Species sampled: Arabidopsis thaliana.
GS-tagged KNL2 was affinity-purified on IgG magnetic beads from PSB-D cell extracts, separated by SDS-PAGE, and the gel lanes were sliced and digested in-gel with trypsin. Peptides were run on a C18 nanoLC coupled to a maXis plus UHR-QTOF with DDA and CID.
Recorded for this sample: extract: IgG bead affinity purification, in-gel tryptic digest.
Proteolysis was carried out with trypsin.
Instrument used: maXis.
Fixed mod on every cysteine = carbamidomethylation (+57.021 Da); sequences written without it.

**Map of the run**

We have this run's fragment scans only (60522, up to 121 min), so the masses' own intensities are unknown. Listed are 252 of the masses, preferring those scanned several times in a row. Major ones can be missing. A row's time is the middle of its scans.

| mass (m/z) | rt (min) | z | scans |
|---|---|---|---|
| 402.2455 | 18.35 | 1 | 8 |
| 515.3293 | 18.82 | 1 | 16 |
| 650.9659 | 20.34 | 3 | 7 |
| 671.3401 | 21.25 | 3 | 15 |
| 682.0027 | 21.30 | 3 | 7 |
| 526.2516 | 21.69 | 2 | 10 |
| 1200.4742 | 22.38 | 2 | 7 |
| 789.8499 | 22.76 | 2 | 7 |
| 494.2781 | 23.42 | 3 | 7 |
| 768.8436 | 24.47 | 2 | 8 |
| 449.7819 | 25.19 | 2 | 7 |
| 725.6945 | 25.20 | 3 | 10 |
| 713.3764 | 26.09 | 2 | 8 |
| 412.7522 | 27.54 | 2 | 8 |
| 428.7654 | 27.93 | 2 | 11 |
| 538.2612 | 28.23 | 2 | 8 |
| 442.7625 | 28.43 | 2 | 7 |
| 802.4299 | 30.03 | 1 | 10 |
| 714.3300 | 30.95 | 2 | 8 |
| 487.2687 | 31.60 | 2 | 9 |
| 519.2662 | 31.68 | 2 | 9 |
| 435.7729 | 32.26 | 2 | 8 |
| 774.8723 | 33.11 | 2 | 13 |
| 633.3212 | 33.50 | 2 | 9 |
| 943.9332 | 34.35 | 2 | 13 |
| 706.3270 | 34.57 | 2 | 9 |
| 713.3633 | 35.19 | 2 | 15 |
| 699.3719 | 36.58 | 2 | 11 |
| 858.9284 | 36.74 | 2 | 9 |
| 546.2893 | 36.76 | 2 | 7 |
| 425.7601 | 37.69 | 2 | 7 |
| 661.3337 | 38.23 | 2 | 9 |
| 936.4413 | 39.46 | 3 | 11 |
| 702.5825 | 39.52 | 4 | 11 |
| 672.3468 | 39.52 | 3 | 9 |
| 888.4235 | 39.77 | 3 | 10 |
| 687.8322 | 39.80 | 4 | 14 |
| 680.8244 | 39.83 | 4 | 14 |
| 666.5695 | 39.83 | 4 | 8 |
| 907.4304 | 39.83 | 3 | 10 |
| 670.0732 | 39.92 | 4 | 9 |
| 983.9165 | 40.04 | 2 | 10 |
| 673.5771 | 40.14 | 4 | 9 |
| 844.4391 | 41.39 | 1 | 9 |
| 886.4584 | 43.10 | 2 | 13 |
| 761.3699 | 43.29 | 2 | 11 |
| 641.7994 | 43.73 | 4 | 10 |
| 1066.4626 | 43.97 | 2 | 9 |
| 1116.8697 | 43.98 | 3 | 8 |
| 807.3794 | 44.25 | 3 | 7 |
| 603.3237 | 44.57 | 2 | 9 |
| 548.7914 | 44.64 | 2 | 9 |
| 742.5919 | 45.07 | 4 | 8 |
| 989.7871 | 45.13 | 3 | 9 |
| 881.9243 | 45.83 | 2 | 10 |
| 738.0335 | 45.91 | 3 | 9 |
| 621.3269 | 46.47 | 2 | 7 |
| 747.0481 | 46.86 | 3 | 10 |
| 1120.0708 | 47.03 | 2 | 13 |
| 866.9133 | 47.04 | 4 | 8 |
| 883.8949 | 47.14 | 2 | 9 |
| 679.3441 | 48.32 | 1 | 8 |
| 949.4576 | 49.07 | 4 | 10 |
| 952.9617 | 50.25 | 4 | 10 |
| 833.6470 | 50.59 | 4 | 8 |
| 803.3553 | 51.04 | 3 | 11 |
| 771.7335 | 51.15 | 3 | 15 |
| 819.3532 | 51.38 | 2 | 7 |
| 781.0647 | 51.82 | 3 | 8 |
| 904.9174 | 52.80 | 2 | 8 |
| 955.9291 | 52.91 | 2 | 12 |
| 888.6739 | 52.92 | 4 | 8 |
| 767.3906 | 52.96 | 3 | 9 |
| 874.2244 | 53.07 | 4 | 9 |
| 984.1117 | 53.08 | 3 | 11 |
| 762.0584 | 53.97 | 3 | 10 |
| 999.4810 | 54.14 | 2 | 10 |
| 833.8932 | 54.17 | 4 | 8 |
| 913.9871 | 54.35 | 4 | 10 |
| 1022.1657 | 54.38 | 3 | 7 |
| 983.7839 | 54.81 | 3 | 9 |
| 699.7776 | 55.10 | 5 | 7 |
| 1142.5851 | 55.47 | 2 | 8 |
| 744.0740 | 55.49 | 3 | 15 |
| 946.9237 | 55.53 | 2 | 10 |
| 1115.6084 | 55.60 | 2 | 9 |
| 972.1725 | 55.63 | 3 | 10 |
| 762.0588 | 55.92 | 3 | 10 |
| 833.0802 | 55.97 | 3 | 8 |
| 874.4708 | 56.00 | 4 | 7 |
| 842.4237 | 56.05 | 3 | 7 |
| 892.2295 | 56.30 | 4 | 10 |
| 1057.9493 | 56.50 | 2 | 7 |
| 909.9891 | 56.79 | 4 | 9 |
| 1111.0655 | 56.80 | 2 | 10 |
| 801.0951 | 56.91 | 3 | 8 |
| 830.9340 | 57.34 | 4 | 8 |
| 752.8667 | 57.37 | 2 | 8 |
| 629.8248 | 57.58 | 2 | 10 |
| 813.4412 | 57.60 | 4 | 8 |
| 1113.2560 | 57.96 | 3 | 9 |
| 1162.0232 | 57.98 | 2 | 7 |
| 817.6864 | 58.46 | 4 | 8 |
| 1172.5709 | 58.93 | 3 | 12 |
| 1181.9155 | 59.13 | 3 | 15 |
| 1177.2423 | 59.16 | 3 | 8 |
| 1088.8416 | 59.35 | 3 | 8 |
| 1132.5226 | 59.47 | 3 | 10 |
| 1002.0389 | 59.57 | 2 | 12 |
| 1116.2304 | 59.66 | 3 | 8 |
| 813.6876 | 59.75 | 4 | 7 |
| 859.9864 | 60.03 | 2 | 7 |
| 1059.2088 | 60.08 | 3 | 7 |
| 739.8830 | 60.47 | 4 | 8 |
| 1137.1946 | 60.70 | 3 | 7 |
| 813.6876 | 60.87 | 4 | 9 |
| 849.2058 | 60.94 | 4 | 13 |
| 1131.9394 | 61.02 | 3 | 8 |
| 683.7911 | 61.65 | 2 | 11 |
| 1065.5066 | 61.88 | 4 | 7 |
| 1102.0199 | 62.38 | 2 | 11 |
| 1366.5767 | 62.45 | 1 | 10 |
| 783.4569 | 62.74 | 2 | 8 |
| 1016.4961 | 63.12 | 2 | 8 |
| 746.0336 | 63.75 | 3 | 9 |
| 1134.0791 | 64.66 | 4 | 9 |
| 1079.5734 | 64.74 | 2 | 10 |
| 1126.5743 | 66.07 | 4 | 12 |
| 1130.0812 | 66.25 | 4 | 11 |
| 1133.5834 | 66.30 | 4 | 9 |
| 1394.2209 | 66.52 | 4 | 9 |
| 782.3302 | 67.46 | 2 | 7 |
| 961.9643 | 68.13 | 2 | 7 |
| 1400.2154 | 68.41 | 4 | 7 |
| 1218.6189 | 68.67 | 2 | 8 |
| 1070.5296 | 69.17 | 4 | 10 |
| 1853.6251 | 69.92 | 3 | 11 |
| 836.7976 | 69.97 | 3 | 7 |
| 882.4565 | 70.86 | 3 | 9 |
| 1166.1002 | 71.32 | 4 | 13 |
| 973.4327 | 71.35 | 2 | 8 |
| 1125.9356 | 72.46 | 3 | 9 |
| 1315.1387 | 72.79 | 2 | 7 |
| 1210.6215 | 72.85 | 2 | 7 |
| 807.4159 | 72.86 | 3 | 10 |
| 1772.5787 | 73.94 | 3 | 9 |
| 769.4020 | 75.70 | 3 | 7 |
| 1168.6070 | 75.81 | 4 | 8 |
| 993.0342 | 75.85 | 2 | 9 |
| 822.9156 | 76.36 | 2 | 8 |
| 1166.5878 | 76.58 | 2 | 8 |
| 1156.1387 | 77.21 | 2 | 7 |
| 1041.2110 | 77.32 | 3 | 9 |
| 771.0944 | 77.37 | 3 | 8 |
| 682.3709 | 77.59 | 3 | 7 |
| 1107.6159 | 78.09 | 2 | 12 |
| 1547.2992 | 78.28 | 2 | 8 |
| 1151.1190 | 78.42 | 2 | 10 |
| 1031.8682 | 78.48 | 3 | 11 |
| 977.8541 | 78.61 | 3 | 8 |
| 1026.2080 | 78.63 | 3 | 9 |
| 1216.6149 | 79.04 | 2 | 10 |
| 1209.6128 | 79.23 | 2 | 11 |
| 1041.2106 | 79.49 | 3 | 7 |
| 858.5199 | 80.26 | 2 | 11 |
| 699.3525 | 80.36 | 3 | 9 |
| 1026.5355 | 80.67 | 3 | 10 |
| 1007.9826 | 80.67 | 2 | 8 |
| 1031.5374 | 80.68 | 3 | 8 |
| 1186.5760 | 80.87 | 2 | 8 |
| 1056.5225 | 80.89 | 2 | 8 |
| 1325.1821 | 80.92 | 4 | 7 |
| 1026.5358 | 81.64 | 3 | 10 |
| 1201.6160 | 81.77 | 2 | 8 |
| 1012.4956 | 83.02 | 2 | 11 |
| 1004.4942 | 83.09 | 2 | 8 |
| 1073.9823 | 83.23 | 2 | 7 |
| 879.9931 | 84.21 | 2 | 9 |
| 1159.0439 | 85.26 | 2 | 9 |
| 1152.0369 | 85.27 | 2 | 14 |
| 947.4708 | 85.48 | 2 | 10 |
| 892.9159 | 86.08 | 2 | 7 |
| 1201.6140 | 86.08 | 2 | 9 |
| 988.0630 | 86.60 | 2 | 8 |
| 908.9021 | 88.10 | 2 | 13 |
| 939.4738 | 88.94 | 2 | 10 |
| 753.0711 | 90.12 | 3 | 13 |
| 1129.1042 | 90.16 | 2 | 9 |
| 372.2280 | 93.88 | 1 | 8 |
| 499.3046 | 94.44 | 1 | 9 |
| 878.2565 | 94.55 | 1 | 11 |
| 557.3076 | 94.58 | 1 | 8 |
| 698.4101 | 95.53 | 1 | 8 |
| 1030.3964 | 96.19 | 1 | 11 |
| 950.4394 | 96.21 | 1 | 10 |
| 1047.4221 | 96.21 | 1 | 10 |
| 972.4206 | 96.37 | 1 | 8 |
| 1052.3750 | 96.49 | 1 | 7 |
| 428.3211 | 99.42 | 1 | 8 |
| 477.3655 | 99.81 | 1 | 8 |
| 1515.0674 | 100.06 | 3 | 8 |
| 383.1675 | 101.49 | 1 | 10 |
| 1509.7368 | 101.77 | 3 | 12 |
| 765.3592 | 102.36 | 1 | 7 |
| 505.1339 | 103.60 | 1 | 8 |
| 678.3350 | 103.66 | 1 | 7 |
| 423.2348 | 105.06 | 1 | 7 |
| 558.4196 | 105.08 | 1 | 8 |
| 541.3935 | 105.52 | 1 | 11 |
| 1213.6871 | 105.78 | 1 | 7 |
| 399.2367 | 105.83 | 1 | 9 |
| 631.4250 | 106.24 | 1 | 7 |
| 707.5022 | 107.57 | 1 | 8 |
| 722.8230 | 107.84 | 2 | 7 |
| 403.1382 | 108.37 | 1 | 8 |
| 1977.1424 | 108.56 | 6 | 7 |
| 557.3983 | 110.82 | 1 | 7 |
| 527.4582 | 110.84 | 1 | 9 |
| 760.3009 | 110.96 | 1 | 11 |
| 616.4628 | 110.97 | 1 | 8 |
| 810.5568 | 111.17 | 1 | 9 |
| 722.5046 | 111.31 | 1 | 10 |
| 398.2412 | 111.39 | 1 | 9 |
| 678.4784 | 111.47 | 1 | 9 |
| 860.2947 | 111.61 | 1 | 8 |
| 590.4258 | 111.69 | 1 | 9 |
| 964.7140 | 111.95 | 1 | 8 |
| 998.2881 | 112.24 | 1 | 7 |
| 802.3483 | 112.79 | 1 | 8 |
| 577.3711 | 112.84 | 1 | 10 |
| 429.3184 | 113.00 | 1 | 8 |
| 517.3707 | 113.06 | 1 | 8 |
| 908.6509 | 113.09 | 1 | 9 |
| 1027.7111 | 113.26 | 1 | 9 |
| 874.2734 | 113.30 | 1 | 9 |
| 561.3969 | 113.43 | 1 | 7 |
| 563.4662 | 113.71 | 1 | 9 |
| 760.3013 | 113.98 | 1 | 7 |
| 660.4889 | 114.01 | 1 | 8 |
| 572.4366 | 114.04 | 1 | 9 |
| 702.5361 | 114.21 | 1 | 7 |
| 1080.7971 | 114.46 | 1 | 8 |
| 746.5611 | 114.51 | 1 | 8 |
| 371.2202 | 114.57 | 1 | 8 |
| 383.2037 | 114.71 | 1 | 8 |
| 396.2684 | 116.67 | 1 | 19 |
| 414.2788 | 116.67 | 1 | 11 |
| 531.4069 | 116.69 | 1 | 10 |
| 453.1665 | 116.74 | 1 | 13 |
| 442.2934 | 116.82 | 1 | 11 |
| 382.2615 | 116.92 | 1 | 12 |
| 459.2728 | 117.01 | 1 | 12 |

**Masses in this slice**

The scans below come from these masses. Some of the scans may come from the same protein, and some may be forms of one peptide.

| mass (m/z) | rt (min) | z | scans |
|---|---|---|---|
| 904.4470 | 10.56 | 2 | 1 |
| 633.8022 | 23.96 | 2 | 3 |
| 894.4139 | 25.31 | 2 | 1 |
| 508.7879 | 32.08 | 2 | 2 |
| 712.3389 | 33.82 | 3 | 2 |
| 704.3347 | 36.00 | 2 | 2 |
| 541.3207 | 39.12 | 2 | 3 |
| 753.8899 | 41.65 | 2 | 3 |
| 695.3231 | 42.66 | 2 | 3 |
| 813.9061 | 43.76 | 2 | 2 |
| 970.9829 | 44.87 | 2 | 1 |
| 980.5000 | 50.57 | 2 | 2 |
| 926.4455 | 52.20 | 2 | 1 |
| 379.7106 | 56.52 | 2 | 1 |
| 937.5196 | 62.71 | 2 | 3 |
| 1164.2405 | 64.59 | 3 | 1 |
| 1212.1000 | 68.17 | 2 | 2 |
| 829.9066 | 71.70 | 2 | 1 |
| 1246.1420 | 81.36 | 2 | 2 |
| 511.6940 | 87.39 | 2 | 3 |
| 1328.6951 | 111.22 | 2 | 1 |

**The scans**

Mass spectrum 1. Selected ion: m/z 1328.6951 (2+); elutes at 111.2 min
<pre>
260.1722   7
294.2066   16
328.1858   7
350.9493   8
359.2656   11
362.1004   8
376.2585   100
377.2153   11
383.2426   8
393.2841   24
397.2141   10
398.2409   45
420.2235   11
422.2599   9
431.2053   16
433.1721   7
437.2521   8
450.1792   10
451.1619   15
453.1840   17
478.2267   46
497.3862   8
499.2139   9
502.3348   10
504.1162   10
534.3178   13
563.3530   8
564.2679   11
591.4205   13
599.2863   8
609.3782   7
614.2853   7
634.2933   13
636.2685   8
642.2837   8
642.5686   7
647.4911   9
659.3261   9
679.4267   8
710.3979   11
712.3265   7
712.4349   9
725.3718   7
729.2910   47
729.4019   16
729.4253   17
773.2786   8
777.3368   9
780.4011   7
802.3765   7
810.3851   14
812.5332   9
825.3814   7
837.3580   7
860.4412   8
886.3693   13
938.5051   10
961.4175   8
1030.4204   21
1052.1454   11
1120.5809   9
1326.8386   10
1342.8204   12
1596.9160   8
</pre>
First choice: unassigned

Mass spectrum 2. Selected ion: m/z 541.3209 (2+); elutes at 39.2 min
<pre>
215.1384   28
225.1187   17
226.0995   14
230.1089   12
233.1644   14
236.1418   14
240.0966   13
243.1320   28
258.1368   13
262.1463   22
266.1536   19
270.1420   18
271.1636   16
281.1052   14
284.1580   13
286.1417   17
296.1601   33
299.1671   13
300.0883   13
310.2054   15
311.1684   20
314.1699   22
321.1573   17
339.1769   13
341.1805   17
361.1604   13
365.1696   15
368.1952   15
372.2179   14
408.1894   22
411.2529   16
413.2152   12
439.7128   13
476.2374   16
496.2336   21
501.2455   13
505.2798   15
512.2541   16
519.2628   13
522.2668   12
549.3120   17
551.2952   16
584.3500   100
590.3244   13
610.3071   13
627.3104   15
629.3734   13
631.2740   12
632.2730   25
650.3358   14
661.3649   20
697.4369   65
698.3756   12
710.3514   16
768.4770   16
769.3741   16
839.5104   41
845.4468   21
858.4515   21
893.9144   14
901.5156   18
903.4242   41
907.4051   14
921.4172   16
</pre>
First choice: ELAAIGPALAR, probability 0.90
Labelled peaks:
<pre>
215.1384   28 = a2
225.1187   17 = ?
226.0995   14 = ?
230.1089   12 = ?
233.1644   14 = ?
236.1418   14 = ?
240.0966   13 = ?
243.1320   28 = b2
258.1368   13 = ?
262.1463   22 = ?
266.1536   19 = ?
270.1420   18 = ?
271.1636   16 = ?
281.1052   14 = ?
284.1580   13 = ?
286.1417   17 = ?
296.1601   33 = b3-H2O
299.1671   13 = ?
300.0883   13 = ?
310.2054   15 = ?
311.1684   20 = ?
314.1699   22 = b3
321.1573   17 = ?
339.1769   13 = ?
341.1805   17 = ?
361.1604   13 = ?
365.1696   15 = ?
368.1952   15 = ?
372.2179   14 = ?
408.1894   22 = ?
411.2529   16 = ?
413.2152   12 = ?
439.7128   13 = ?
476.2374   16 = ?
496.2336   21 = ?
501.2455   13 = ?
505.2798   15 = ?
512.2541   16 = ?
519.2628   13 = ?
522.2668   12 = ?
549.3120   17 = ?
551.2952   16 = ?
584.3500   100 = y6
590.3244   13 = ?
610.3071   13 = ?
627.3104   15 = ?
629.3734   13 = ?
631.2740   12 = ?
632.2730   25 = ?
650.3358   14 = ?
661.3649   20 = ?
697.4369   65 = y7
698.3756   12 = ?
710.3514   16 = ?
768.4770   16 = y8
769.3741   16 = ?
839.5104   41 = y9
845.4468   21 = ?
858.4515   21 = ?
893.9144   14 = ?
901.5156   18 = ?
903.4242   41 = ?
907.4051   14 = ?
921.4172   16 = ?
</pre>

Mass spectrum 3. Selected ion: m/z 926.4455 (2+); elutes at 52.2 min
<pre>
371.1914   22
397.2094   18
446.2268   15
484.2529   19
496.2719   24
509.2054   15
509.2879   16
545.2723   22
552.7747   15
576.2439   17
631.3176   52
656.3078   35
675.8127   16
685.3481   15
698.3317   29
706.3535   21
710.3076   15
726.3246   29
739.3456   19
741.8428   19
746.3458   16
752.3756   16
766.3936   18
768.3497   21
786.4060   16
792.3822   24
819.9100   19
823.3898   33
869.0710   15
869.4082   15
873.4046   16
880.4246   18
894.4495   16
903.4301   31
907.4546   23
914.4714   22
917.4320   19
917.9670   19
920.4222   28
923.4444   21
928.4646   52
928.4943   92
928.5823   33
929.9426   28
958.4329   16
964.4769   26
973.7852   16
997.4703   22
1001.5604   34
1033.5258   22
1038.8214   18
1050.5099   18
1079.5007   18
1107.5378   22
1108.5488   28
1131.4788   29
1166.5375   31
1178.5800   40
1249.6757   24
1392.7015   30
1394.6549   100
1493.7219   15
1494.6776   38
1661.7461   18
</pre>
First choice: ECGILTAGGVAIEGSDFR, probability 0.90
Labelled peaks:
<pre>
371.1914   22 = ?
397.2094   18 = ?
446.2268   15 = ?
484.2529   19 = ?
496.2719   24 = ?
509.2054   15 = ?
509.2879   16 = ?
545.2723   22 = y11-H2O++
552.7747   15 = ?
576.2439   17 = ?
631.3176   52 = ?
656.3078   35 = b6-H2O
675.8127   16 = ?
685.3481   15 = ?
698.3317   29 = ?
706.3535   21 = ?
710.3076   15 = y6
726.3246   29 = ?
739.3456   19 = ?
741.8428   19 = ?
746.3458   16 = ?
752.3756   16 = ?
766.3936   18 = ?
768.3497   21 = ?
786.4060   16 = ?
792.3822   24 = ?
819.9100   19 = ?
823.3898   33 = y7
869.0710   15 = ?
869.4082   15 = ?
873.4046   16 = ?
880.4246   18 = ?
894.4495   16 = ?
903.4301   31 = ?
907.4546   23 = ?
914.4714   22 = ?
917.4320   19 = p-H2O++
917.9670   19 = ?
920.4222   28 = ?
923.4444   21 = ?
928.4646   52 = ?
928.4943   92 = ?
928.5823   33 = ?
929.9426   28 = ?
958.4329   16 = ?
964.4769   26 = ?
973.7852   16 = ?
997.4703   22 = ?
1001.5604   34 = ?
1033.5258   22 = ?
1038.8214   18 = ?
1050.5099   18 = y10
1079.5007   18 = ?
1107.5378   22 = y11
1108.5488   28 = y11 isotope
1131.4788   29 = ?
1166.5375   31 = ?
1178.5800   40 = y12
1249.6757   24 = ?
1392.7015   30 = y14
1394.6549   100 = ?
1493.7219   15 = ?
1494.6776   38 = ?
1661.7461   18 = ?
</pre>

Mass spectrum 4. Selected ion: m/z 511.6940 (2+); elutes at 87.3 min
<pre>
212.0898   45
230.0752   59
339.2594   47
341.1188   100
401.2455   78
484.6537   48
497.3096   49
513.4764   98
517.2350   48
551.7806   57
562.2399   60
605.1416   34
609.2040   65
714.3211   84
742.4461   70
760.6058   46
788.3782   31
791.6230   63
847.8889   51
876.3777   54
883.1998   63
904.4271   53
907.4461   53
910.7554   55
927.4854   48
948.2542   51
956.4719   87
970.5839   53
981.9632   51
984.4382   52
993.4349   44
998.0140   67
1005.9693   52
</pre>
First choice: unassigned

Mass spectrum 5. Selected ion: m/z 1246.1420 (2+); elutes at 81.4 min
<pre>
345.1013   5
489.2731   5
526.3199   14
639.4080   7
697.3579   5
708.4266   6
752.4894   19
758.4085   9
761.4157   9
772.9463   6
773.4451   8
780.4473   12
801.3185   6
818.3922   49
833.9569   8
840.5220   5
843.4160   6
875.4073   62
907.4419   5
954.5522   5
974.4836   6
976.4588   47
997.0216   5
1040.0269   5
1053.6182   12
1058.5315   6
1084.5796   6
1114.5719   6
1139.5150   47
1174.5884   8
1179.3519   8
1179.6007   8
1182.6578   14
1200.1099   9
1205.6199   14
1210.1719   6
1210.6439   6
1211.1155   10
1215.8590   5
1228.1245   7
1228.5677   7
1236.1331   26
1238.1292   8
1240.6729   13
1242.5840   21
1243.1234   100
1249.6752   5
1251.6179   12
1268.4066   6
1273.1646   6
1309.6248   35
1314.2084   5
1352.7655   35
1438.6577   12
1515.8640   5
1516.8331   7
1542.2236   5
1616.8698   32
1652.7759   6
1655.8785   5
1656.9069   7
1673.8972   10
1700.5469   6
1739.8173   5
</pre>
First choice: ADLLILLSDVEGLYTGPPSDSTSK, probability 0.99
Labelled peaks:
<pre>
345.1013   5 = ?
489.2731   5 = ?
526.3199   14 = b5
639.4080   7 = b6
697.3579   5 = ?
708.4266   6 = ?
752.4894   19 = b7
758.4085   9 = ?
761.4157   9 = ?
772.9463   6 = ?
773.4451   8 = ?
780.4473   12 = ?
801.3185   6 = ?
818.3922   49 = y8
833.9569   8 = ?
840.5220   5 = ?
843.4160   6 = ?
875.4073   62 = y9
907.4419   5 = ?
954.5522   5 = b9
974.4836   6 = y19-H2O++
976.4588   47 = y10
997.0216   5 = ?
1040.0269   5 = y20++
1053.6182   12 = b10
1058.5315   6 = ?
1084.5796   6 = ?
1114.5719   6 = ?
1139.5150   47 = y11
1174.5884   8 = ?
1179.3519   8 = ?
1179.6007   8 = ?
1182.6578   14 = b11
1200.1099   9 = ?
1205.6199   14 = ?
1210.1719   6 = ?
1210.6439   6 = ?
1211.1155   10 = ?
1215.8590   5 = ?
1228.1245   7 = ?
1228.5677   7 = ?
1236.1331   26 = ?
1238.1292   8 = ?
1240.6729   13 = ?
1242.5840   21 = ?
1243.1234   100 = ?
1249.6752   5 = ?
1251.6179   12 = ?
1268.4066   6 = ?
1273.1646   6 = ?
1309.6248   35 = y13
1314.2084   5 = ?
1352.7655   35 = b13
1438.6577   12 = y14
1515.8640   5 = ?
1516.8331   7 = ?
1542.2236   5 = ?
1616.8698   32 = b15
1652.7759   6 = y16
1655.8785   5 = b16-H2O
1656.9069   7 = ?
1673.8972   10 = b16
1700.5469   6 = ?
1739.8173   5 = y17
</pre>

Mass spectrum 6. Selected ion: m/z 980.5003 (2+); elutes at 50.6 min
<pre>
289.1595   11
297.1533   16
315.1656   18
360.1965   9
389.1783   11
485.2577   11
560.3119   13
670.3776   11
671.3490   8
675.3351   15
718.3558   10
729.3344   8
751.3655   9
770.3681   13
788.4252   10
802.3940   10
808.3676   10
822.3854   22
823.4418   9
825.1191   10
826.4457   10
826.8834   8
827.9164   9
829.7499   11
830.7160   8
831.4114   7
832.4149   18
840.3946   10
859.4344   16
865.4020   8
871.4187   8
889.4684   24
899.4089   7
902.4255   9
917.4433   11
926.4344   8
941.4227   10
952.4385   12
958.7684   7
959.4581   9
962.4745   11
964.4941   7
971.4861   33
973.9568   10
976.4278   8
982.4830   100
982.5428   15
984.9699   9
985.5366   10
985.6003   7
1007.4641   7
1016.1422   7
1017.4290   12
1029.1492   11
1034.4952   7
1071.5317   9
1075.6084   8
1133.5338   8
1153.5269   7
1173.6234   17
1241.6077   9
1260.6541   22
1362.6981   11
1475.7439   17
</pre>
First choice: IELENTSGNLTLDSLANR, probability 0.99
Labelled peaks:
<pre>
289.1595   11 = y2
297.1533   16 = ?
315.1656   18 = ?
360.1965   9 = y3
389.1783   11 = ?
485.2577   11 = b4
560.3119   13 = y5
670.3776   11 = ?
671.3490   8 = ?
675.3351   15 = y6
718.3558   10 = ?
729.3344   8 = ?
751.3655   9 = ?
770.3681   13 = b7-NH3
788.4252   10 = y7
802.3940   10 = ?
808.3676   10 = ?
822.3854   22 = ?
823.4418   9 = ?
825.1191   10 = ?
826.4457   10 = ?
826.8834   8 = ?
827.9164   9 = ?
829.7499   11 = ?
830.7160   8 = ?
831.4114   7 = ?
832.4149   18 = ?
840.3946   10 = ?
859.4344   16 = y16++
865.4020   8 = ?
871.4187   8 = ?
889.4684   24 = y8
899.4089   7 = ?
902.4255   9 = ?
917.4433   11 = ?
926.4344   8 = ?
941.4227   10 = b9-NH3
952.4385   12 = ?
958.7684   7 = ?
959.4581   9 = ?
962.4745   11 = ?
964.4941   7 = ?
971.4861   33 = p-H2O++
973.9568   10 = ?
976.4278   8 = ?
982.4830   100 = ?
982.5428   15 = ?
984.9699   9 = ?
985.5366   10 = y9-NH3
985.6003   7 = ?
1007.4641   7 = ?
1016.1422   7 = ?
1017.4290   12 = ?
1029.1492   11 = ?
1034.4952   7 = ?
1071.5317   9 = b10
1075.6084   8 = ?
1133.5338   8 = ?
1153.5269   7 = ?
1173.6234   17 = y11
1241.6077   9 = ?
1260.6541   22 = y12
1362.6981   11 = ?
1475.7439   17 = y14
</pre>

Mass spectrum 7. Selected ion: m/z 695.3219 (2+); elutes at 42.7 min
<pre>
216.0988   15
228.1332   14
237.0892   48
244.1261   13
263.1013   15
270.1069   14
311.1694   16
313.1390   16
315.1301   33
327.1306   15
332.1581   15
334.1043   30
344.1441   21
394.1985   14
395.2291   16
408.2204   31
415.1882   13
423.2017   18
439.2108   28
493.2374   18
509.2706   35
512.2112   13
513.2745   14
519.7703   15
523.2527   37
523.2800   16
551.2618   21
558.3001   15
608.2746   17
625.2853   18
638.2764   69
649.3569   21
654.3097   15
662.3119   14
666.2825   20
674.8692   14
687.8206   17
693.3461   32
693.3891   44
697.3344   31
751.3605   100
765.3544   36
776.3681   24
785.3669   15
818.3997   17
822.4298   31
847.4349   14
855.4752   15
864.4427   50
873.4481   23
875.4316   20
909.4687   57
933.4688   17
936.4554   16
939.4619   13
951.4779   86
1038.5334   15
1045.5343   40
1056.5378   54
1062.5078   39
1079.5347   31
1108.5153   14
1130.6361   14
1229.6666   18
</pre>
First choice: M[Oxidation]GEFSEAINTFK, probability 0.99
Labelled peaks:
<pre>
216.0988   15 = ?
228.1332   14 = ?
237.0892   48 = ?
244.1261   13 = ?
263.1013   15 = ?
270.1069   14 = b3-CH4SO
311.1694   16 = ?
313.1390   16 = ?
315.1301   33 = ?
327.1306   15 = ?
332.1581   15 = ?
334.1043   30 = b3
344.1441   21 = ?
394.1985   14 = ?
395.2291   16 = y3
408.2204   31 = ?
415.1882   13 = ?
423.2017   18 = ?
439.2108   28 = ?
493.2374   18 = ?
509.2706   35 = y4
512.2112   13 = ?
513.2745   14 = ?
519.7703   15 = y9-H2O++
523.2527   37 = ?
523.2800   16 = ?
551.2618   21 = ?
558.3001   15 = ?
608.2746   17 = ?
625.2853   18 = ?
638.2764   69 = ?
649.3569   21 = ?
654.3097   15 = ?
662.3119   14 = ?
666.2825   20 = ?
674.8692   14 = ?
687.8206   17 = ?
693.3461   32 = ?
693.3891   44 = y6
697.3344   31 = ?
751.3605   100 = ?
765.3544   36 = ?
776.3681   24 = ?
785.3669   15 = ?
818.3997   17 = ?
822.4298   31 = y7
847.4349   14 = ?
855.4752   15 = ?
864.4427   50 = ?
873.4481   23 = ?
875.4316   20 = ?
909.4687   57 = y8
933.4688   17 = ?
936.4554   16 = ?
939.4619   13 = ?
951.4779   86 = ?
1038.5334   15 = y9-H2O
1045.5343   40 = ?
1056.5378   54 = y9
1062.5078   39 = ?
1079.5347   31 = ?
1108.5153   14 = ?
1130.6361   14 = ?
1229.6666   18 = ?
</pre>

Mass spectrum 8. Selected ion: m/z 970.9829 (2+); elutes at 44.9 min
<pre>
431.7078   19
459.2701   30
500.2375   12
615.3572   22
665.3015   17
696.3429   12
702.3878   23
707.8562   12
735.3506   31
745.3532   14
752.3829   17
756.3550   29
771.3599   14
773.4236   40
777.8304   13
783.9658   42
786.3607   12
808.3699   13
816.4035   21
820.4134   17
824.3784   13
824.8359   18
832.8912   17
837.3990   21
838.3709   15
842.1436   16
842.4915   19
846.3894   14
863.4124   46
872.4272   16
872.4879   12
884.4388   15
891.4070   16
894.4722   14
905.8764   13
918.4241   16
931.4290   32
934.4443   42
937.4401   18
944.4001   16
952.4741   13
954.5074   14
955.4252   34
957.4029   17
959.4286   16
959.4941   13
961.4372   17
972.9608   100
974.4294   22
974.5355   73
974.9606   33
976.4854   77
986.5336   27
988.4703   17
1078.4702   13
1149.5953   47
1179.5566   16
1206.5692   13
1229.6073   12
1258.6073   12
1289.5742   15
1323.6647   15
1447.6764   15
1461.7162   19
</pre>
First choice: GSSLSSSSVYNVASGVANVR, probability 0.90
Labelled peaks:
<pre>
431.7078   19 = ?
459.2701   30 = y4
500.2375   12 = ?
615.3572   22 = y6
665.3015   17 = ?
696.3429   12 = ?
702.3878   23 = y7
707.8562   12 = ?
735.3506   31 = ?
745.3532   14 = ?
752.3829   17 = ?
756.3550   29 = ?
771.3599   14 = ?
773.4236   40 = y8
777.8304   13 = ?
783.9658   42 = ?
786.3607   12 = ?
808.3699   13 = ?
816.4035   21 = ?
820.4134   17 = ?
824.3784   13 = ?
824.8359   18 = ?
832.8912   17 = ?
837.3990   21 = ?
838.3709   15 = ?
842.1436   16 = ?
842.4915   19 = ?
846.3894   14 = ?
863.4124   46 = ?
872.4272   16 = ?
872.4879   12 = y9
884.4388   15 = ?
891.4070   16 = ?
894.4722   14 = ?
905.8764   13 = ?
918.4241   16 = ?
931.4290   32 = ?
934.4443   42 = ?
937.4401   18 = ?
944.4001   16 = ?
952.4741   13 = ?
954.5074   14 = ?
955.4252   34 = b10
957.4029   17 = ?
959.4286   16 = ?
959.4941   13 = ?
961.4372   17 = ?
972.9608   100 = ?
974.4294   22 = ?
974.5355   73 = ?
974.9606   33 = ?
976.4854   77 = ?
986.5336   27 = y10
988.4703   17 = ?
1078.4702   13 = ?
1149.5953   47 = y11
1179.5566   16 = ?
1206.5692   13 = ?
1229.6073   12 = ?
1258.6073   12 = ?
1289.5742   15 = ?
1323.6647   15 = ?
1447.6764   15 = ?
1461.7162   19 = ?
</pre>

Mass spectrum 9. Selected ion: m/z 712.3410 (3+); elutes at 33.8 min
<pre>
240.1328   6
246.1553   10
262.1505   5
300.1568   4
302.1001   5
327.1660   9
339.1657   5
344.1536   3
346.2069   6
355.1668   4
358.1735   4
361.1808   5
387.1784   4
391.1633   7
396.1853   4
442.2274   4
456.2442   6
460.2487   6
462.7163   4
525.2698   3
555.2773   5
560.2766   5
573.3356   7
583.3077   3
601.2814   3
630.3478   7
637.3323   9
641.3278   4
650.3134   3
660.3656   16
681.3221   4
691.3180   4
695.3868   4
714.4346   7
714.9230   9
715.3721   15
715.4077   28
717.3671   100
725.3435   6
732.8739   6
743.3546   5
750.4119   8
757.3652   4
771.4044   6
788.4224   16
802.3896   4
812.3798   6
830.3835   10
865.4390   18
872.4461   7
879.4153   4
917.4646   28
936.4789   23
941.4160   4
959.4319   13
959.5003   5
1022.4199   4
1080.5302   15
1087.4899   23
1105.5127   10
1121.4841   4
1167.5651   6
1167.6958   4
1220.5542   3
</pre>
First choice: none found
Several fragments fit a peptide of similar m/z: VSASYEQSLVDAR/2 at m/z 712.85, with 246.1553 [y2] | 361.1808 [y3] | 460.2487 [y4] | 573.3356 [y5] | 660.3656 [y6] | 788.4224 [y7] | 917.4646 [y8] | 1080.5302 [y9] | 1167.5651 [y10]

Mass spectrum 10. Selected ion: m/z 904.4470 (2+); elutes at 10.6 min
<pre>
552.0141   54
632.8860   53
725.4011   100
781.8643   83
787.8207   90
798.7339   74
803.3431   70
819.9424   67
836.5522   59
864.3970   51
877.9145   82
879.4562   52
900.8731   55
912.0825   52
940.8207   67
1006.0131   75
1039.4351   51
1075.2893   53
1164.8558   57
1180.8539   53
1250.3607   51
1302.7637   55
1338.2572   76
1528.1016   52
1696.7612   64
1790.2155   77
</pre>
First choice: unidentified

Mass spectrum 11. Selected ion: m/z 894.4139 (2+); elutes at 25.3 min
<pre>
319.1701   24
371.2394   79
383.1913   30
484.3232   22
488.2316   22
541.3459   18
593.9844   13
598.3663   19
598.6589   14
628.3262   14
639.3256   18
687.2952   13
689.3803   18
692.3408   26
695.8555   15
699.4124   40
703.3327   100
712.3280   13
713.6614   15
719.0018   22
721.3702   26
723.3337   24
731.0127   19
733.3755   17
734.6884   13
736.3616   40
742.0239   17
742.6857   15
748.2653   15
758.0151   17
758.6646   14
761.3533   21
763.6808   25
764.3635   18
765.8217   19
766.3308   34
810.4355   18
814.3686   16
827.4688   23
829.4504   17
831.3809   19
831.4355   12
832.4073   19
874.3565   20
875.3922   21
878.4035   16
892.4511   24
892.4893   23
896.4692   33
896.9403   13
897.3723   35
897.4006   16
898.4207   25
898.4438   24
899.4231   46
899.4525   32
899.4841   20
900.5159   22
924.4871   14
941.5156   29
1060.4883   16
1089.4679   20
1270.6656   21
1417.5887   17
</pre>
First choice: DSNSNSNQNQTGGLPVR, probability 0.99
Labelled peaks:
<pre>
319.1701   24 = ?
371.2394   79 = y3
383.1913   30 = ?
484.3232   22 = y4
488.2316   22 = ?
541.3459   18 = y5
593.9844   13 = ?
598.3663   19 = y6
598.6589   14 = ?
628.3262   14 = ?
639.3256   18 = ?
687.2952   13 = ?
689.3803   18 = ?
692.3408   26 = ?
695.8555   15 = ?
699.4124   40 = y7
703.3327   100 = ?
712.3280   13 = ?
713.6614   15 = ?
719.0018   22 = ?
721.3702   26 = ?
723.3337   24 = ?
731.0127   19 = ?
733.3755   17 = ?
734.6884   13 = ?
736.3616   40 = y14++
742.0239   17 = ?
742.6857   15 = ?
748.2653   15 = ?
758.0151   17 = ?
758.6646   14 = ?
761.3533   21 = ?
763.6808   25 = ?
764.3635   18 = ?
765.8217   19 = ?
766.3308   34 = ?
810.4355   18 = ?
814.3686   16 = ?
827.4688   23 = y8
829.4504   17 = ?
831.3809   19 = ?
831.4355   12 = ?
832.4073   19 = ?
874.3565   20 = ?
875.3922   21 = ?
878.4035   16 = ?
892.4511   24 = ?
892.4893   23 = ?
896.4692   33 = ?
896.9403   13 = ?
897.3723   35 = ?
897.4006   16 = ?
898.4207   25 = ?
898.4438   24 = ?
899.4231   46 = ?
899.4525   32 = ?
899.4841   20 = ?
900.5159   22 = ?
924.4871   14 = y9-NH3
941.5156   29 = y9
1060.4883   16 = ?
1089.4679   20 = ?
1270.6656   21 = ?
1417.5887   17 = b14
</pre>

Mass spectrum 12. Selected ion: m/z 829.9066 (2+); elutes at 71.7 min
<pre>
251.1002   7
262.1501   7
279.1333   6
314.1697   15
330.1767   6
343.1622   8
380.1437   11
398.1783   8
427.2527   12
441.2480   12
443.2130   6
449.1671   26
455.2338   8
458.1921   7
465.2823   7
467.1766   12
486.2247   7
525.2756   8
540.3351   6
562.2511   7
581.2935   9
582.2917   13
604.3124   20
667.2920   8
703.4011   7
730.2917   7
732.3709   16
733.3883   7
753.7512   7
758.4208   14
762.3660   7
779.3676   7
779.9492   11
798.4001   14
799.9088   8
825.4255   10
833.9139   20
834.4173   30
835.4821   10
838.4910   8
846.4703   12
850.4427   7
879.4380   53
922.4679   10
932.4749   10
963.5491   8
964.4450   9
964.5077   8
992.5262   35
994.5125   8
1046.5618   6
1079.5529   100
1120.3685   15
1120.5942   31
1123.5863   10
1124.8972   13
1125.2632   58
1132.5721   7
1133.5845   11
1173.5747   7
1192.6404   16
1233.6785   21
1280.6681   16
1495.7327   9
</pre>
First choice: YSESISLFQYFFK, probability 0.99
Labelled peaks:
<pre>
251.1002   7 = b2
262.1501   7 = ?
279.1333   6 = ?
314.1697   15 = ?
330.1767   6 = ?
343.1622   8 = ?
380.1437   11 = b3
398.1783   8 = ?
427.2527   12 = ?
441.2480   12 = y3
443.2130   6 = ?
449.1671   26 = b4-H2O
455.2338   8 = ?
458.1921   7 = ?
465.2823   7 = ?
467.1766   12 = b4
486.2247   7 = ?
525.2756   8 = ?
540.3351   6 = ?
562.2511   7 = b5-H2O
581.2935   9 = ?
582.2917   13 = ?
604.3124   20 = y4
667.2920   8 = b6
703.4011   7 = ?
730.2917   7 = ?
732.3709   16 = y5
733.3883   7 = ?
753.7512   7 = ?
758.4208   14 = ?
762.3660   7 = b7-H2O
779.3676   7 = ?
779.9492   11 = ?
798.4001   14 = ?
799.9088   8 = ?
825.4255   10 = ?
833.9139   20 = ?
834.4173   30 = ?
835.4821   10 = ?
838.4910   8 = ?
846.4703   12 = ?
850.4427   7 = ?
879.4380   53 = y6
922.4679   10 = ?
932.4749   10 = ?
963.5491   8 = ?
964.4450   9 = ?
964.5077   8 = ?
992.5262   35 = y7
994.5125   8 = ?
1046.5618   6 = ?
1079.5529   100 = y8
1120.3685   15 = ?
1120.5942   31 = ?
1123.5863   10 = ?
1124.8972   13 = ?
1125.2632   58 = ?
1132.5721   7 = ?
1133.5845   11 = ?
1173.5747   7 = ?
1192.6404   16 = y9
1233.6785   21 = ?
1280.6681   16 = ?
1495.7327   9 = y12
</pre>
Further peaks fit a co-eluting peptide: IEALIQFILEQGASK/2 at m/z 830.47, with 314.1697 [b3] | 427.2527 [b4] | 540.3351 [b5] | 1120.5942 [y10] | 1233.6785 [y11]

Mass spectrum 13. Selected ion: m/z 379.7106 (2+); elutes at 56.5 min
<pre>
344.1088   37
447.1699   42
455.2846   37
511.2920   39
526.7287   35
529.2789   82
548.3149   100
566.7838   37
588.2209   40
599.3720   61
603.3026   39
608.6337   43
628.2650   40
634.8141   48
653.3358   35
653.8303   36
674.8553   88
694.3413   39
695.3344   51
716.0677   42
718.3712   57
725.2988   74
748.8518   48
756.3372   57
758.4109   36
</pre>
First choice: [Gln->pyro-Glu]-QVSRSAK, probability 0.50
Labelled peaks:
<pre>
344.1088   37 = ?
447.1699   42 = ?
455.2846   37 = ?
511.2920   39 = ?
526.7287   35 = ?
529.2789   82 = ?
548.3149   100 = y5
566.7838   37 = ?
588.2209   40 = ?
599.3720   61 = ?
603.3026   39 = ?
608.6337   43 = ?
628.2650   40 = ?
634.8141   48 = ?
653.3358   35 = ?
653.8303   36 = ?
674.8553   88 = ?
694.3413   39 = ?
695.3344   51 = ?
716.0677   42 = ?
718.3712   57 = ?
725.2988   74 = ?
748.8518   48 = ?
756.3372   57 = ?
758.4109   36 = p
</pre>

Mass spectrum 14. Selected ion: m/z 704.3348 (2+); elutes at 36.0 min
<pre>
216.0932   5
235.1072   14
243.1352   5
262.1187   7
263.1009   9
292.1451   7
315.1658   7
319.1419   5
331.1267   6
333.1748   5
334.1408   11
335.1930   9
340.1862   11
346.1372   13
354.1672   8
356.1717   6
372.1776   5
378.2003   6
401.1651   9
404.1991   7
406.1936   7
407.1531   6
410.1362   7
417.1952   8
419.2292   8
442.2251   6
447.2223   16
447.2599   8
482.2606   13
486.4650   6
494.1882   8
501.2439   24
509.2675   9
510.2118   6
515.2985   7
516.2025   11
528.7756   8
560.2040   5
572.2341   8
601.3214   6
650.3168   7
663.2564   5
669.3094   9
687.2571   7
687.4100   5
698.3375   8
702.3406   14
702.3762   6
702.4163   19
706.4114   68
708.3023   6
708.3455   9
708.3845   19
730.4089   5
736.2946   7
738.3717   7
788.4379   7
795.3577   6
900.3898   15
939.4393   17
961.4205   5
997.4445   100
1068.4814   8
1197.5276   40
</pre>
First choice: LPEEM[Oxidation]NDM[Oxidation]KIR, probability 0.30
Labelled peaks:
<pre>
216.0932   5 = ?
235.1072   14 = ?
243.1352   5 = ?
262.1187   7 = ?
263.1009   9 = ?
292.1451   7 = ?
315.1658   7 = ?
319.1419   5 = ?
331.1267   6 = ?
333.1748   5 = ?
334.1408   11 = ?
335.1930   9 = ?
340.1862   11 = b3
346.1372   13 = ?
354.1672   8 = ?
356.1717   6 = ?
372.1776   5 = ?
378.2003   6 = ?
401.1651   9 = ?
404.1991   7 = ?
406.1936   7 = ?
407.1531   6 = ?
410.1362   7 = ?
417.1952   8 = ?
419.2292   8 = ?
442.2251   6 = ?
447.2223   16 = ?
447.2599   8 = ?
482.2606   13 = ?
486.4650   6 = ?
494.1882   8 = ?
501.2439   24 = ?
509.2675   9 = ?
510.2118   6 = ?
515.2985   7 = ?
516.2025   11 = ?
528.7756   8 = ?
560.2040   5 = ?
572.2341   8 = ?
601.3214   6 = ?
650.3168   7 = ?
663.2564   5 = ?
669.3094   9 = ?
687.2571   7 = ?
687.4100   5 = ?
698.3375   8 = ?
702.3406   14 = ?
702.3762   6 = ?
702.4163   19 = ?
706.4114   68 = ?
708.3023   6 = ?
708.3455   9 = ?
708.3845   19 = ?
730.4089   5 = ?
736.2946   7 = ?
738.3717   7 = ?
788.4379   7 = ?
795.3577   6 = ?
900.3898   15 = ?
939.4393   17 = y7
961.4205   5 = ?
997.4445   100 = ?
1068.4814   8 = y8
1197.5276   40 = y9
</pre>

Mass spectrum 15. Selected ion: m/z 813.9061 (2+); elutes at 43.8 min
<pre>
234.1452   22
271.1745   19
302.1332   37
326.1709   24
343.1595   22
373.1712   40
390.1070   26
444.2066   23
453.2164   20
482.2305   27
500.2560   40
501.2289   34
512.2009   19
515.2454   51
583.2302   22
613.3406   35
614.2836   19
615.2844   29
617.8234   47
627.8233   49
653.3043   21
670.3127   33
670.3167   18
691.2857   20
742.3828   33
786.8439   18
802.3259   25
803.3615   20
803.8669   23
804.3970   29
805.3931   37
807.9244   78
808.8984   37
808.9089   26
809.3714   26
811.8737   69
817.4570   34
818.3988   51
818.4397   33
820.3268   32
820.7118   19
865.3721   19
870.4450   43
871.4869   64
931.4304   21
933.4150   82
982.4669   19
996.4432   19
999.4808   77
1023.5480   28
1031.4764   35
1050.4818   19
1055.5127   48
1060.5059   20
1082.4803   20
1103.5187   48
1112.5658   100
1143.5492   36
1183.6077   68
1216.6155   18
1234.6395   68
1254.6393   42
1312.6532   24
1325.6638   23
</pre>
First choice: SDVAAALEQELHTSR, probability 0.99
Labelled peaks:
<pre>
234.1452   22 = ?
271.1745   19 = ?
302.1332   37 = b3
326.1709   24 = ?
343.1595   22 = ?
373.1712   40 = b4
390.1070   26 = ?
444.2066   23 = b5
453.2164   20 = ?
482.2305   27 = ?
500.2560   40 = y4
501.2289   34 = ?
512.2009   19 = ?
515.2454   51 = b6
583.2302   22 = ?
613.3406   35 = y5
614.2836   19 = ?
615.2844   29 = ?
617.8234   47 = ?
627.8233   49 = y11++
653.3043   21 = ?
670.3127   33 = ?
670.3167   18 = ?
691.2857   20 = ?
742.3828   33 = y6
786.8439   18 = ?
802.3259   25 = ?
803.3615   20 = ?
803.8669   23 = ?
804.3970   29 = ?
805.3931   37 = p-NH3++
807.9244   78 = ?
808.8984   37 = ?
808.9089   26 = ?
809.3714   26 = ?
811.8737   69 = ?
817.4570   34 = ?
818.3988   51 = ?
818.4397   33 = ?
820.3268   32 = ?
820.7118   19 = ?
865.3721   19 = ?
870.4450   43 = y7
871.4869   64 = ?
931.4304   21 = ?
933.4150   82 = ?
982.4669   19 = ?
996.4432   19 = ?
999.4808   77 = y8
1023.5480   28 = ?
1031.4764   35 = ?
1050.4818   19 = ?
1055.5127   48 = ?
1060.5059   20 = ?
1082.4803   20 = ?
1103.5187   48 = ?
1112.5658   100 = y9
1143.5492   36 = ?
1183.6077   68 = y10
1216.6155   18 = ?
1234.6395   68 = ?
1254.6393   42 = y11
1312.6532   24 = ?
1325.6638   23 = y12
</pre>

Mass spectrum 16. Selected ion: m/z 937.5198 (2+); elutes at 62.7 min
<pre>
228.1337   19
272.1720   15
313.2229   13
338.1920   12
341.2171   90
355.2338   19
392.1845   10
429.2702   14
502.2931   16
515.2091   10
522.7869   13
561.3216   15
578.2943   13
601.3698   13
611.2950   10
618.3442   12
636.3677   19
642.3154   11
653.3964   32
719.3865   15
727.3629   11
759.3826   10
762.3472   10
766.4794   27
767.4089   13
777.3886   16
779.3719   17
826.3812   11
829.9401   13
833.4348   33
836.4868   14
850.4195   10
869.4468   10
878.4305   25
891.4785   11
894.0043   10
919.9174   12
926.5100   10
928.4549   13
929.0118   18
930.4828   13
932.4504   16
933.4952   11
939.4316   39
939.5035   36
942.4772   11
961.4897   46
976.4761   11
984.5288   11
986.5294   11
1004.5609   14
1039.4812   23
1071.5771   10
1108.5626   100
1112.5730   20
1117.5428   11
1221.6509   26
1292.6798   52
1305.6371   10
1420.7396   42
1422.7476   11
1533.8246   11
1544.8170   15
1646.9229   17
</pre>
First choice: NILIQAIFQNTGSEVVK, probability 0.99
Labelled peaks:
<pre>
228.1337   19 = b2
272.1720   15 = ?
313.2229   13 = a3
338.1920   12 = ?
341.2171   90 = b3
355.2338   19 = LIQ internal
392.1845   10 = ?
429.2702   14 = ?
502.2931   16 = ?
515.2091   10 = ?
522.7869   13 = ?
561.3216   15 = y5
578.2943   13 = ?
601.3698   13 = ?
611.2950   10 = ?
618.3442   12 = y6
636.3677   19 = b6-NH3
642.3154   11 = ?
653.3964   32 = b6
719.3865   15 = y7
727.3629   11 = ?
759.3826   10 = ?
762.3472   10 = ?
766.4794   27 = b7
767.4089   13 = y14++
777.3886   16 = ?
779.3719   17 = ?
826.3812   11 = ?
829.9401   13 = ?
833.4348   33 = y8
836.4868   14 = ?
850.4195   10 = ?
869.4468   10 = ?
878.4305   25 = ?
891.4785   11 = ?
894.0043   10 = ?
919.9174   12 = ?
926.5100   10 = ?
928.4549   13 = ?
929.0118   18 = p-NH3++
930.4828   13 = ?
932.4504   16 = ?
933.4952   11 = ?
939.4316   39 = ?
939.5035   36 = ?
942.4772   11 = ?
961.4897   46 = y9
976.4761   11 = ?
984.5288   11 = ?
986.5294   11 = ?
1004.5609   14 = ?
1039.4812   23 = ?
1071.5771   10 = ?
1108.5626   100 = y10
1112.5730   20 = ?
1117.5428   11 = ?
1221.6509   26 = y11
1292.6798   52 = y12
1305.6371   10 = ?
1420.7396   42 = y13
1422.7476   11 = ?
1533.8246   11 = y14
1544.8170   15 = ?
1646.9229   17 = ?
</pre>

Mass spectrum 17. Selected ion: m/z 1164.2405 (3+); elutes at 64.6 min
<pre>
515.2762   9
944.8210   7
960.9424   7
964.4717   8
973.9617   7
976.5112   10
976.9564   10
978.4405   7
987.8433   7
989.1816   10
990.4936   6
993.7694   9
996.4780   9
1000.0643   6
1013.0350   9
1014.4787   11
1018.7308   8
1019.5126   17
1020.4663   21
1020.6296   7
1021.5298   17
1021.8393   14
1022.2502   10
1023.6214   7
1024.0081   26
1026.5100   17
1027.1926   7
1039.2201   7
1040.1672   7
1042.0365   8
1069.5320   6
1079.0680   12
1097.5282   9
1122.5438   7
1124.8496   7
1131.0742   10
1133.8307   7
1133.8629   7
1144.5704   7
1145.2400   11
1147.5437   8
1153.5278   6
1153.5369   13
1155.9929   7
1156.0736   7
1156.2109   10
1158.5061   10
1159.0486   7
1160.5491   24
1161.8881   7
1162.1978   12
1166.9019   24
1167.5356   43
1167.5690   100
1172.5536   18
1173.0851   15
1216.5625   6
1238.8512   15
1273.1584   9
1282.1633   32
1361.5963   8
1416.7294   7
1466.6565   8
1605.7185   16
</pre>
First choice: unknown

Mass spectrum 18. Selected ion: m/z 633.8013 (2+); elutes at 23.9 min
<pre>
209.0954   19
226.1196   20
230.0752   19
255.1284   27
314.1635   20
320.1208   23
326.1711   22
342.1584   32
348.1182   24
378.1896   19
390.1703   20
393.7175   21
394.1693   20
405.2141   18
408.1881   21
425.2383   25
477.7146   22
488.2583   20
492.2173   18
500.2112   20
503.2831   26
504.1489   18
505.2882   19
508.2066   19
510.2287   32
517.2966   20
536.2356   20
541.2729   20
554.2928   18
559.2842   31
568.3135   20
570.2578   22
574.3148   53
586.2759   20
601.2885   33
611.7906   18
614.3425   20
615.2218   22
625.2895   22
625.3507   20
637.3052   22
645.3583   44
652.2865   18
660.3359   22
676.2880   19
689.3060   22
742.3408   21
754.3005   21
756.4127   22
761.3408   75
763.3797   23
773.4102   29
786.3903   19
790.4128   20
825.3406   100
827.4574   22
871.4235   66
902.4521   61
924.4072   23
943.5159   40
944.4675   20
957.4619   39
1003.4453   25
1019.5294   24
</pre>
First choice: SNYEQAALNEK, probability 0.99
Labelled peaks:
<pre>
209.0954   19 = ?
226.1196   20 = ?
230.0752   19 = ?
255.1284   27 = ?
314.1635   20 = ?
320.1208   23 = ?
326.1711   22 = ?
342.1584   32 = ?
348.1182   24 = b3-NH3
378.1896   19 = ?
390.1703   20 = ?
393.7175   21 = ?
394.1693   20 = ?
405.2141   18 = ?
408.1881   21 = ?
425.2383   25 = ?
477.7146   22 = ?
488.2583   20 = ?
492.2173   18 = ?
500.2112   20 = ?
503.2831   26 = y4
504.1489   18 = ?
505.2882   19 = ?
508.2066   19 = ?
510.2287   32 = ?
517.2966   20 = ?
536.2356   20 = ?
541.2729   20 = ?
554.2928   18 = ?
559.2842   31 = ?
568.3135   20 = ?
570.2578   22 = ?
574.3148   53 = y5
586.2759   20 = ?
601.2885   33 = ?
611.7906   18 = ?
614.3425   20 = ?
615.2218   22 = ?
625.2895   22 = p-NH3++
625.3507   20 = ?
637.3052   22 = ?
645.3583   44 = y6
652.2865   18 = ?
660.3359   22 = ?
676.2880   19 = ?
689.3060   22 = ?
742.3408   21 = ?
754.3005   21 = ?
756.4127   22 = ?
761.3408   75 = ?
763.3797   23 = ?
773.4102   29 = y7
786.3903   19 = ?
790.4128   20 = ?
825.3406   100 = ?
827.4574   22 = ?
871.4235   66 = ?
902.4521   61 = y8
924.4072   23 = ?
943.5159   40 = ?
944.4675   20 = ?
957.4619   39 = ?
1003.4453   25 = ?
1019.5294   24 = ?
</pre>

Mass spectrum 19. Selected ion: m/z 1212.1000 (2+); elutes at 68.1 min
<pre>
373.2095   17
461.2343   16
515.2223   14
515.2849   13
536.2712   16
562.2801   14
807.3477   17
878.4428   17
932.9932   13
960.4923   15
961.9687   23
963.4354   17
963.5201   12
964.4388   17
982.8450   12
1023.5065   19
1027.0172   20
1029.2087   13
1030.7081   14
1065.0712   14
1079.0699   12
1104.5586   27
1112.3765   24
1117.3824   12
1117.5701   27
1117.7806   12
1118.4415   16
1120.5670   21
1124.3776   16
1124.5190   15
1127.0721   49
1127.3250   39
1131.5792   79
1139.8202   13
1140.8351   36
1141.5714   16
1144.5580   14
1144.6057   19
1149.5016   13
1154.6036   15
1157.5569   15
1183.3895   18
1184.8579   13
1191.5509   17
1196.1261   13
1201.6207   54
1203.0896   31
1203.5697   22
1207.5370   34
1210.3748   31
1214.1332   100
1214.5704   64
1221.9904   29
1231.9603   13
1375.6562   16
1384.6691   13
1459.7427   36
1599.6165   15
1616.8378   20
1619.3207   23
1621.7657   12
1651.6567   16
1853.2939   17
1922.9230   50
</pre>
First choice: SELDQYAGVEVDALQSSIETLR, probability 0.60; M[Oxidation]SLQFSNGSRHVCLRSGAGSVR via the M+1 peak, probability 0.15
Labelled peaks, taking the likeliest candidate:
<pre>
373.2095   17 = ?
461.2343   16 = ?
515.2223   14 = ?
515.2849   13 = ?
536.2712   16 = ?
562.2801   14 = ?
807.3477   17 = b7
878.4428   17 = ?
932.9932   13 = ?
960.4923   15 = ?
961.9687   23 = ?
963.4354   17 = b9
963.5201   12 = ?
964.4388   17 = b9 isotope
982.8450   12 = ?
1023.5065   19 = ?
1027.0172   20 = ?
1029.2087   13 = ?
1030.7081   14 = ?
1065.0712   14 = ?
1079.0699   12 = ?
1104.5586   27 = ?
1112.3765   24 = ?
1117.3824   12 = ?
1117.5701   27 = ?
1117.7806   12 = ?
1118.4415   16 = ?
1120.5670   21 = ?
1124.3776   16 = ?
1124.5190   15 = ?
1127.0721   49 = ?
1127.3250   39 = ?
1131.5792   79 = ?
1139.8202   13 = ?
1140.8351   36 = ?
1141.5714   16 = ?
1144.5580   14 = ?
1144.6057   19 = ?
1149.5016   13 = ?
1154.6036   15 = ?
1157.5569   15 = ?
1183.3895   18 = ?
1184.8579   13 = ?
1191.5509   17 = b11
1196.1261   13 = ?
1201.6207   54 = ?
1203.0896   31 = p-H2O++
1203.5697   22 = p-NH3++
1207.5370   34 = ?
1210.3748   31 = ?
1214.1332   100 = ?
1214.5704   64 = ?
1221.9904   29 = ?
1231.9603   13 = ?
1375.6562   16 = ?
1384.6691   13 = ?
1459.7427   36 = ?
1599.6165   15 = ?
1616.8378   20 = y15
1619.3207   23 = ?
1621.7657   12 = ?
1651.6567   16 = ?
1853.2939   17 = ?
1922.9230   50 = ?
</pre>

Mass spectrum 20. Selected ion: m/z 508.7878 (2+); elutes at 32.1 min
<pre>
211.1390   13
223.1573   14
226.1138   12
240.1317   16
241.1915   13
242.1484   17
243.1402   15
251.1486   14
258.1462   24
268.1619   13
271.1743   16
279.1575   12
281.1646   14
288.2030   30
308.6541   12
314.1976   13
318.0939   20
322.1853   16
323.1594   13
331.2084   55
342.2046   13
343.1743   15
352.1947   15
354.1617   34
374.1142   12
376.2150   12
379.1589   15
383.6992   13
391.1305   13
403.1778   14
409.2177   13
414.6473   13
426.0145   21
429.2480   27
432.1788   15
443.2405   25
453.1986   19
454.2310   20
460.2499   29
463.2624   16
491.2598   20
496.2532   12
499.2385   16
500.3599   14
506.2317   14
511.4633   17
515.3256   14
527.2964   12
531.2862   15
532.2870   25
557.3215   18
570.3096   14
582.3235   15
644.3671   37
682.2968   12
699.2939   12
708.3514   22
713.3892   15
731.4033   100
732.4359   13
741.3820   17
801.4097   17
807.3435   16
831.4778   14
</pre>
First choice: VSVSLAEGVR, probability 0.99
Labelled peaks:
<pre>
211.1390   13 = ?
223.1573   14 = ?
226.1138   12 = ?
240.1317   16 = ?
241.1915   13 = ?
242.1484   17 = ?
243.1402   15 = ?
251.1486   14 = ?
258.1462   24 = ?
268.1619   13 = b3-H2O
271.1743   16 = ?
279.1575   12 = ?
281.1646   14 = ?
288.2030   30 = ?
308.6541   12 = ?
314.1976   13 = ?
318.0939   20 = ?
322.1853   16 = ?
323.1594   13 = ?
331.2084   55 = y3
342.2046   13 = ?
343.1743   15 = ?
352.1947   15 = ?
354.1617   34 = ?
374.1142   12 = ?
376.2150   12 = ?
379.1589   15 = ?
383.6992   13 = ?
391.1305   13 = ?
403.1778   14 = ?
409.2177   13 = ?
414.6473   13 = ?
426.0145   21 = ?
429.2480   27 = ?
432.1788   15 = ?
443.2405   25 = ?
453.1986   19 = ?
454.2310   20 = ?
460.2499   29 = y4
463.2624   16 = ?
491.2598   20 = ?
496.2532   12 = ?
499.2385   16 = ?
500.3599   14 = ?
506.2317   14 = ?
511.4633   17 = ?
515.3256   14 = ?
527.2964   12 = ?
531.2862   15 = y5
532.2870   25 = ?
557.3215   18 = b6
570.3096   14 = ?
582.3235   15 = ?
644.3671   37 = y6
682.2968   12 = ?
699.2939   12 = ?
708.3514   22 = ?
713.3892   15 = y7-H2O
731.4033   100 = y7
732.4359   13 = ?
741.3820   17 = ?
801.4097   17 = ?
807.3435   16 = ?
831.4778   14 = ?
</pre>

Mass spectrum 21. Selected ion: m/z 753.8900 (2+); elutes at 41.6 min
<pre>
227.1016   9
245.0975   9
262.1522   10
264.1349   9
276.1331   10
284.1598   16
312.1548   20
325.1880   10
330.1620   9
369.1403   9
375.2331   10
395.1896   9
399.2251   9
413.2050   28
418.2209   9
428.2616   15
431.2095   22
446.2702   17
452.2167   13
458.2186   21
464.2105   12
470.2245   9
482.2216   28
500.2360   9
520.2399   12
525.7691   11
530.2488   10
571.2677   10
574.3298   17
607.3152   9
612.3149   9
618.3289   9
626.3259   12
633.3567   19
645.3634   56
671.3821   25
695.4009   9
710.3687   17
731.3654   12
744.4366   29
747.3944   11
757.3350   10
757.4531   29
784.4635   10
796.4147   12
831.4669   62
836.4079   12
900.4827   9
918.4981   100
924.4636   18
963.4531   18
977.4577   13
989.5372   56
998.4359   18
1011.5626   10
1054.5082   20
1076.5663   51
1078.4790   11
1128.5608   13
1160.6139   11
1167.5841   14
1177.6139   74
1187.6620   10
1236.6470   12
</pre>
First choice: ESITSASSVAQALSR, probability 0.99
Labelled peaks:
<pre>
227.1016   9 = ?
245.0975   9 = ?
262.1522   10 = y2
264.1349   9 = ?
276.1331   10 = ?
284.1598   16 = ?
312.1548   20 = b3-H2O
325.1880   10 = ?
330.1620   9 = b3
369.1403   9 = ?
375.2331   10 = y3
395.1896   9 = ?
399.2251   9 = ?
413.2050   28 = b4-H2O
418.2209   9 = ?
428.2616   15 = y4-H2O
431.2095   22 = b4
446.2702   17 = y4
452.2167   13 = ?
458.2186   21 = ?
464.2105   12 = ?
470.2245   9 = ?
482.2216   28 = ?
500.2360   9 = b5-H2O
520.2399   12 = ?
525.7691   11 = ?
530.2488   10 = ?
571.2677   10 = b6-H2O
574.3298   17 = y5
607.3152   9 = ?
612.3149   9 = ?
618.3289   9 = ?
626.3259   12 = ?
633.3567   19 = ?
645.3634   56 = y6
671.3821   25 = ?
695.4009   9 = ?
710.3687   17 = ?
731.3654   12 = ?
744.4366   29 = y7
747.3944   11 = ?
757.3350   10 = ?
757.4531   29 = ?
784.4635   10 = ?
796.4147   12 = ?
831.4669   62 = y8
836.4079   12 = ?
900.4827   9 = y9-H2O
918.4981   100 = y9
924.4636   18 = ?
963.4531   18 = ?
977.4577   13 = ?
989.5372   56 = y10
998.4359   18 = ?
1011.5626   10 = ?
1054.5082   20 = ?
1076.5663   51 = y11
1078.4790   11 = ?
1128.5608   13 = ?
1160.6139   11 = ?
1167.5841   14 = ?
1177.6139   74 = y12
1187.6620   10 = ?
1236.6470   12 = ?
</pre>

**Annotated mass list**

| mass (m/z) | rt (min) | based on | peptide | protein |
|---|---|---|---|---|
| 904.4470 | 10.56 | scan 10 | unlabelled | - |
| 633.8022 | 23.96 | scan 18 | SNYEQAALNEK | AGD3 |
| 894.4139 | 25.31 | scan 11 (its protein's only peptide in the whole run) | DSNSNSNQNQTGGLPVR | RING-type E3 ubiquitin transferase (A0A7G2EW26) (rests on one peptide) |
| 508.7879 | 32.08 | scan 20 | VSVSLAEGVR | ACA11 |
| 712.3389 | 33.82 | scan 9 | unlabelled | - |
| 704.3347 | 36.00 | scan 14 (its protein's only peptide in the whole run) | LPEEM[Oxidation]NDM[Oxidation]KIR (only a guess) | ASK1, if the peptide is right (rests on one peptide) |
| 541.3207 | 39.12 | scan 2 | ELAAIGPALAR | VCS |
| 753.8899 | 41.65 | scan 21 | ESITSASSVAQALSR | VCS |
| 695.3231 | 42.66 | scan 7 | M[Oxidation]GEFSEAINTFK | GRP23 |
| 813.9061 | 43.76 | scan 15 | SDVAAALEQELHTSR | AGD3 |
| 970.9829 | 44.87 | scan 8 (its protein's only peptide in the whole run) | GSSLSSSSVYNVASGVANVR | At3g02760 (rests on one peptide) |
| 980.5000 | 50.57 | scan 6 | IELENTSGNLTLDSLANR | G-patch domain-containing protein (A0A5S9UTI3) |
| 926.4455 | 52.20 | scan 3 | ECGILTAGGVAIEGSDFR | ACA11 |
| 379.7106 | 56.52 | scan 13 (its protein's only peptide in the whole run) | [Gln->pyro-Glu]-QVSRSAK (uncertain) | ABCI16, if the peptide is right (rests on one peptide) |
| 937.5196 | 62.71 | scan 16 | NILIQAIFQNTGSEVVK | ACA11 |
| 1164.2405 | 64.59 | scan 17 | unlabelled | - |
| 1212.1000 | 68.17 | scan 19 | SELDQYAGVEVDALQSSIETLR (uncertain) | NUP88, if the peptide is right |
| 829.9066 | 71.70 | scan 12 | YSESISLFQYFFK | GRP23 |
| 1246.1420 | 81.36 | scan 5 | ADLLILLSDVEGLYTGPPSDSTSK | P5CSB |
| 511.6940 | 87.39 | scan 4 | unlabelled | - |
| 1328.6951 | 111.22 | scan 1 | unlabelled | - |

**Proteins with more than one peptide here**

- Scans 2 and 21: 2 peptides of Enhancer of mRNA-decapping protein 4 (VCS, Q9LTT8). These scans cover residues 1022-1032 and 1149-1163 of its 1344 residues.
- Scans 3, 16 and 20: 3 peptides of Putative calcium-transporting ATPase 11, plasma membrane-type (ACA11, Q9M2L4). These scans cover residues 125-134, 490-506 and 685-702 of its 1025 residues.
- Scans 7 and 12: 2 peptides of Pentatricopeptide repeat-containing protein At1g10270 (GRP23, Q9SY69). These scans cover residues 196-208 and 410-421 of its 913 residues.
- Scans 15 and 18: 2 peptides of ADP-ribosylation factor GTPase-activating protein AGD3 (AGD3, Q5W7F2). These scans cover residues 148-162 and 230-240 of its 827 residues.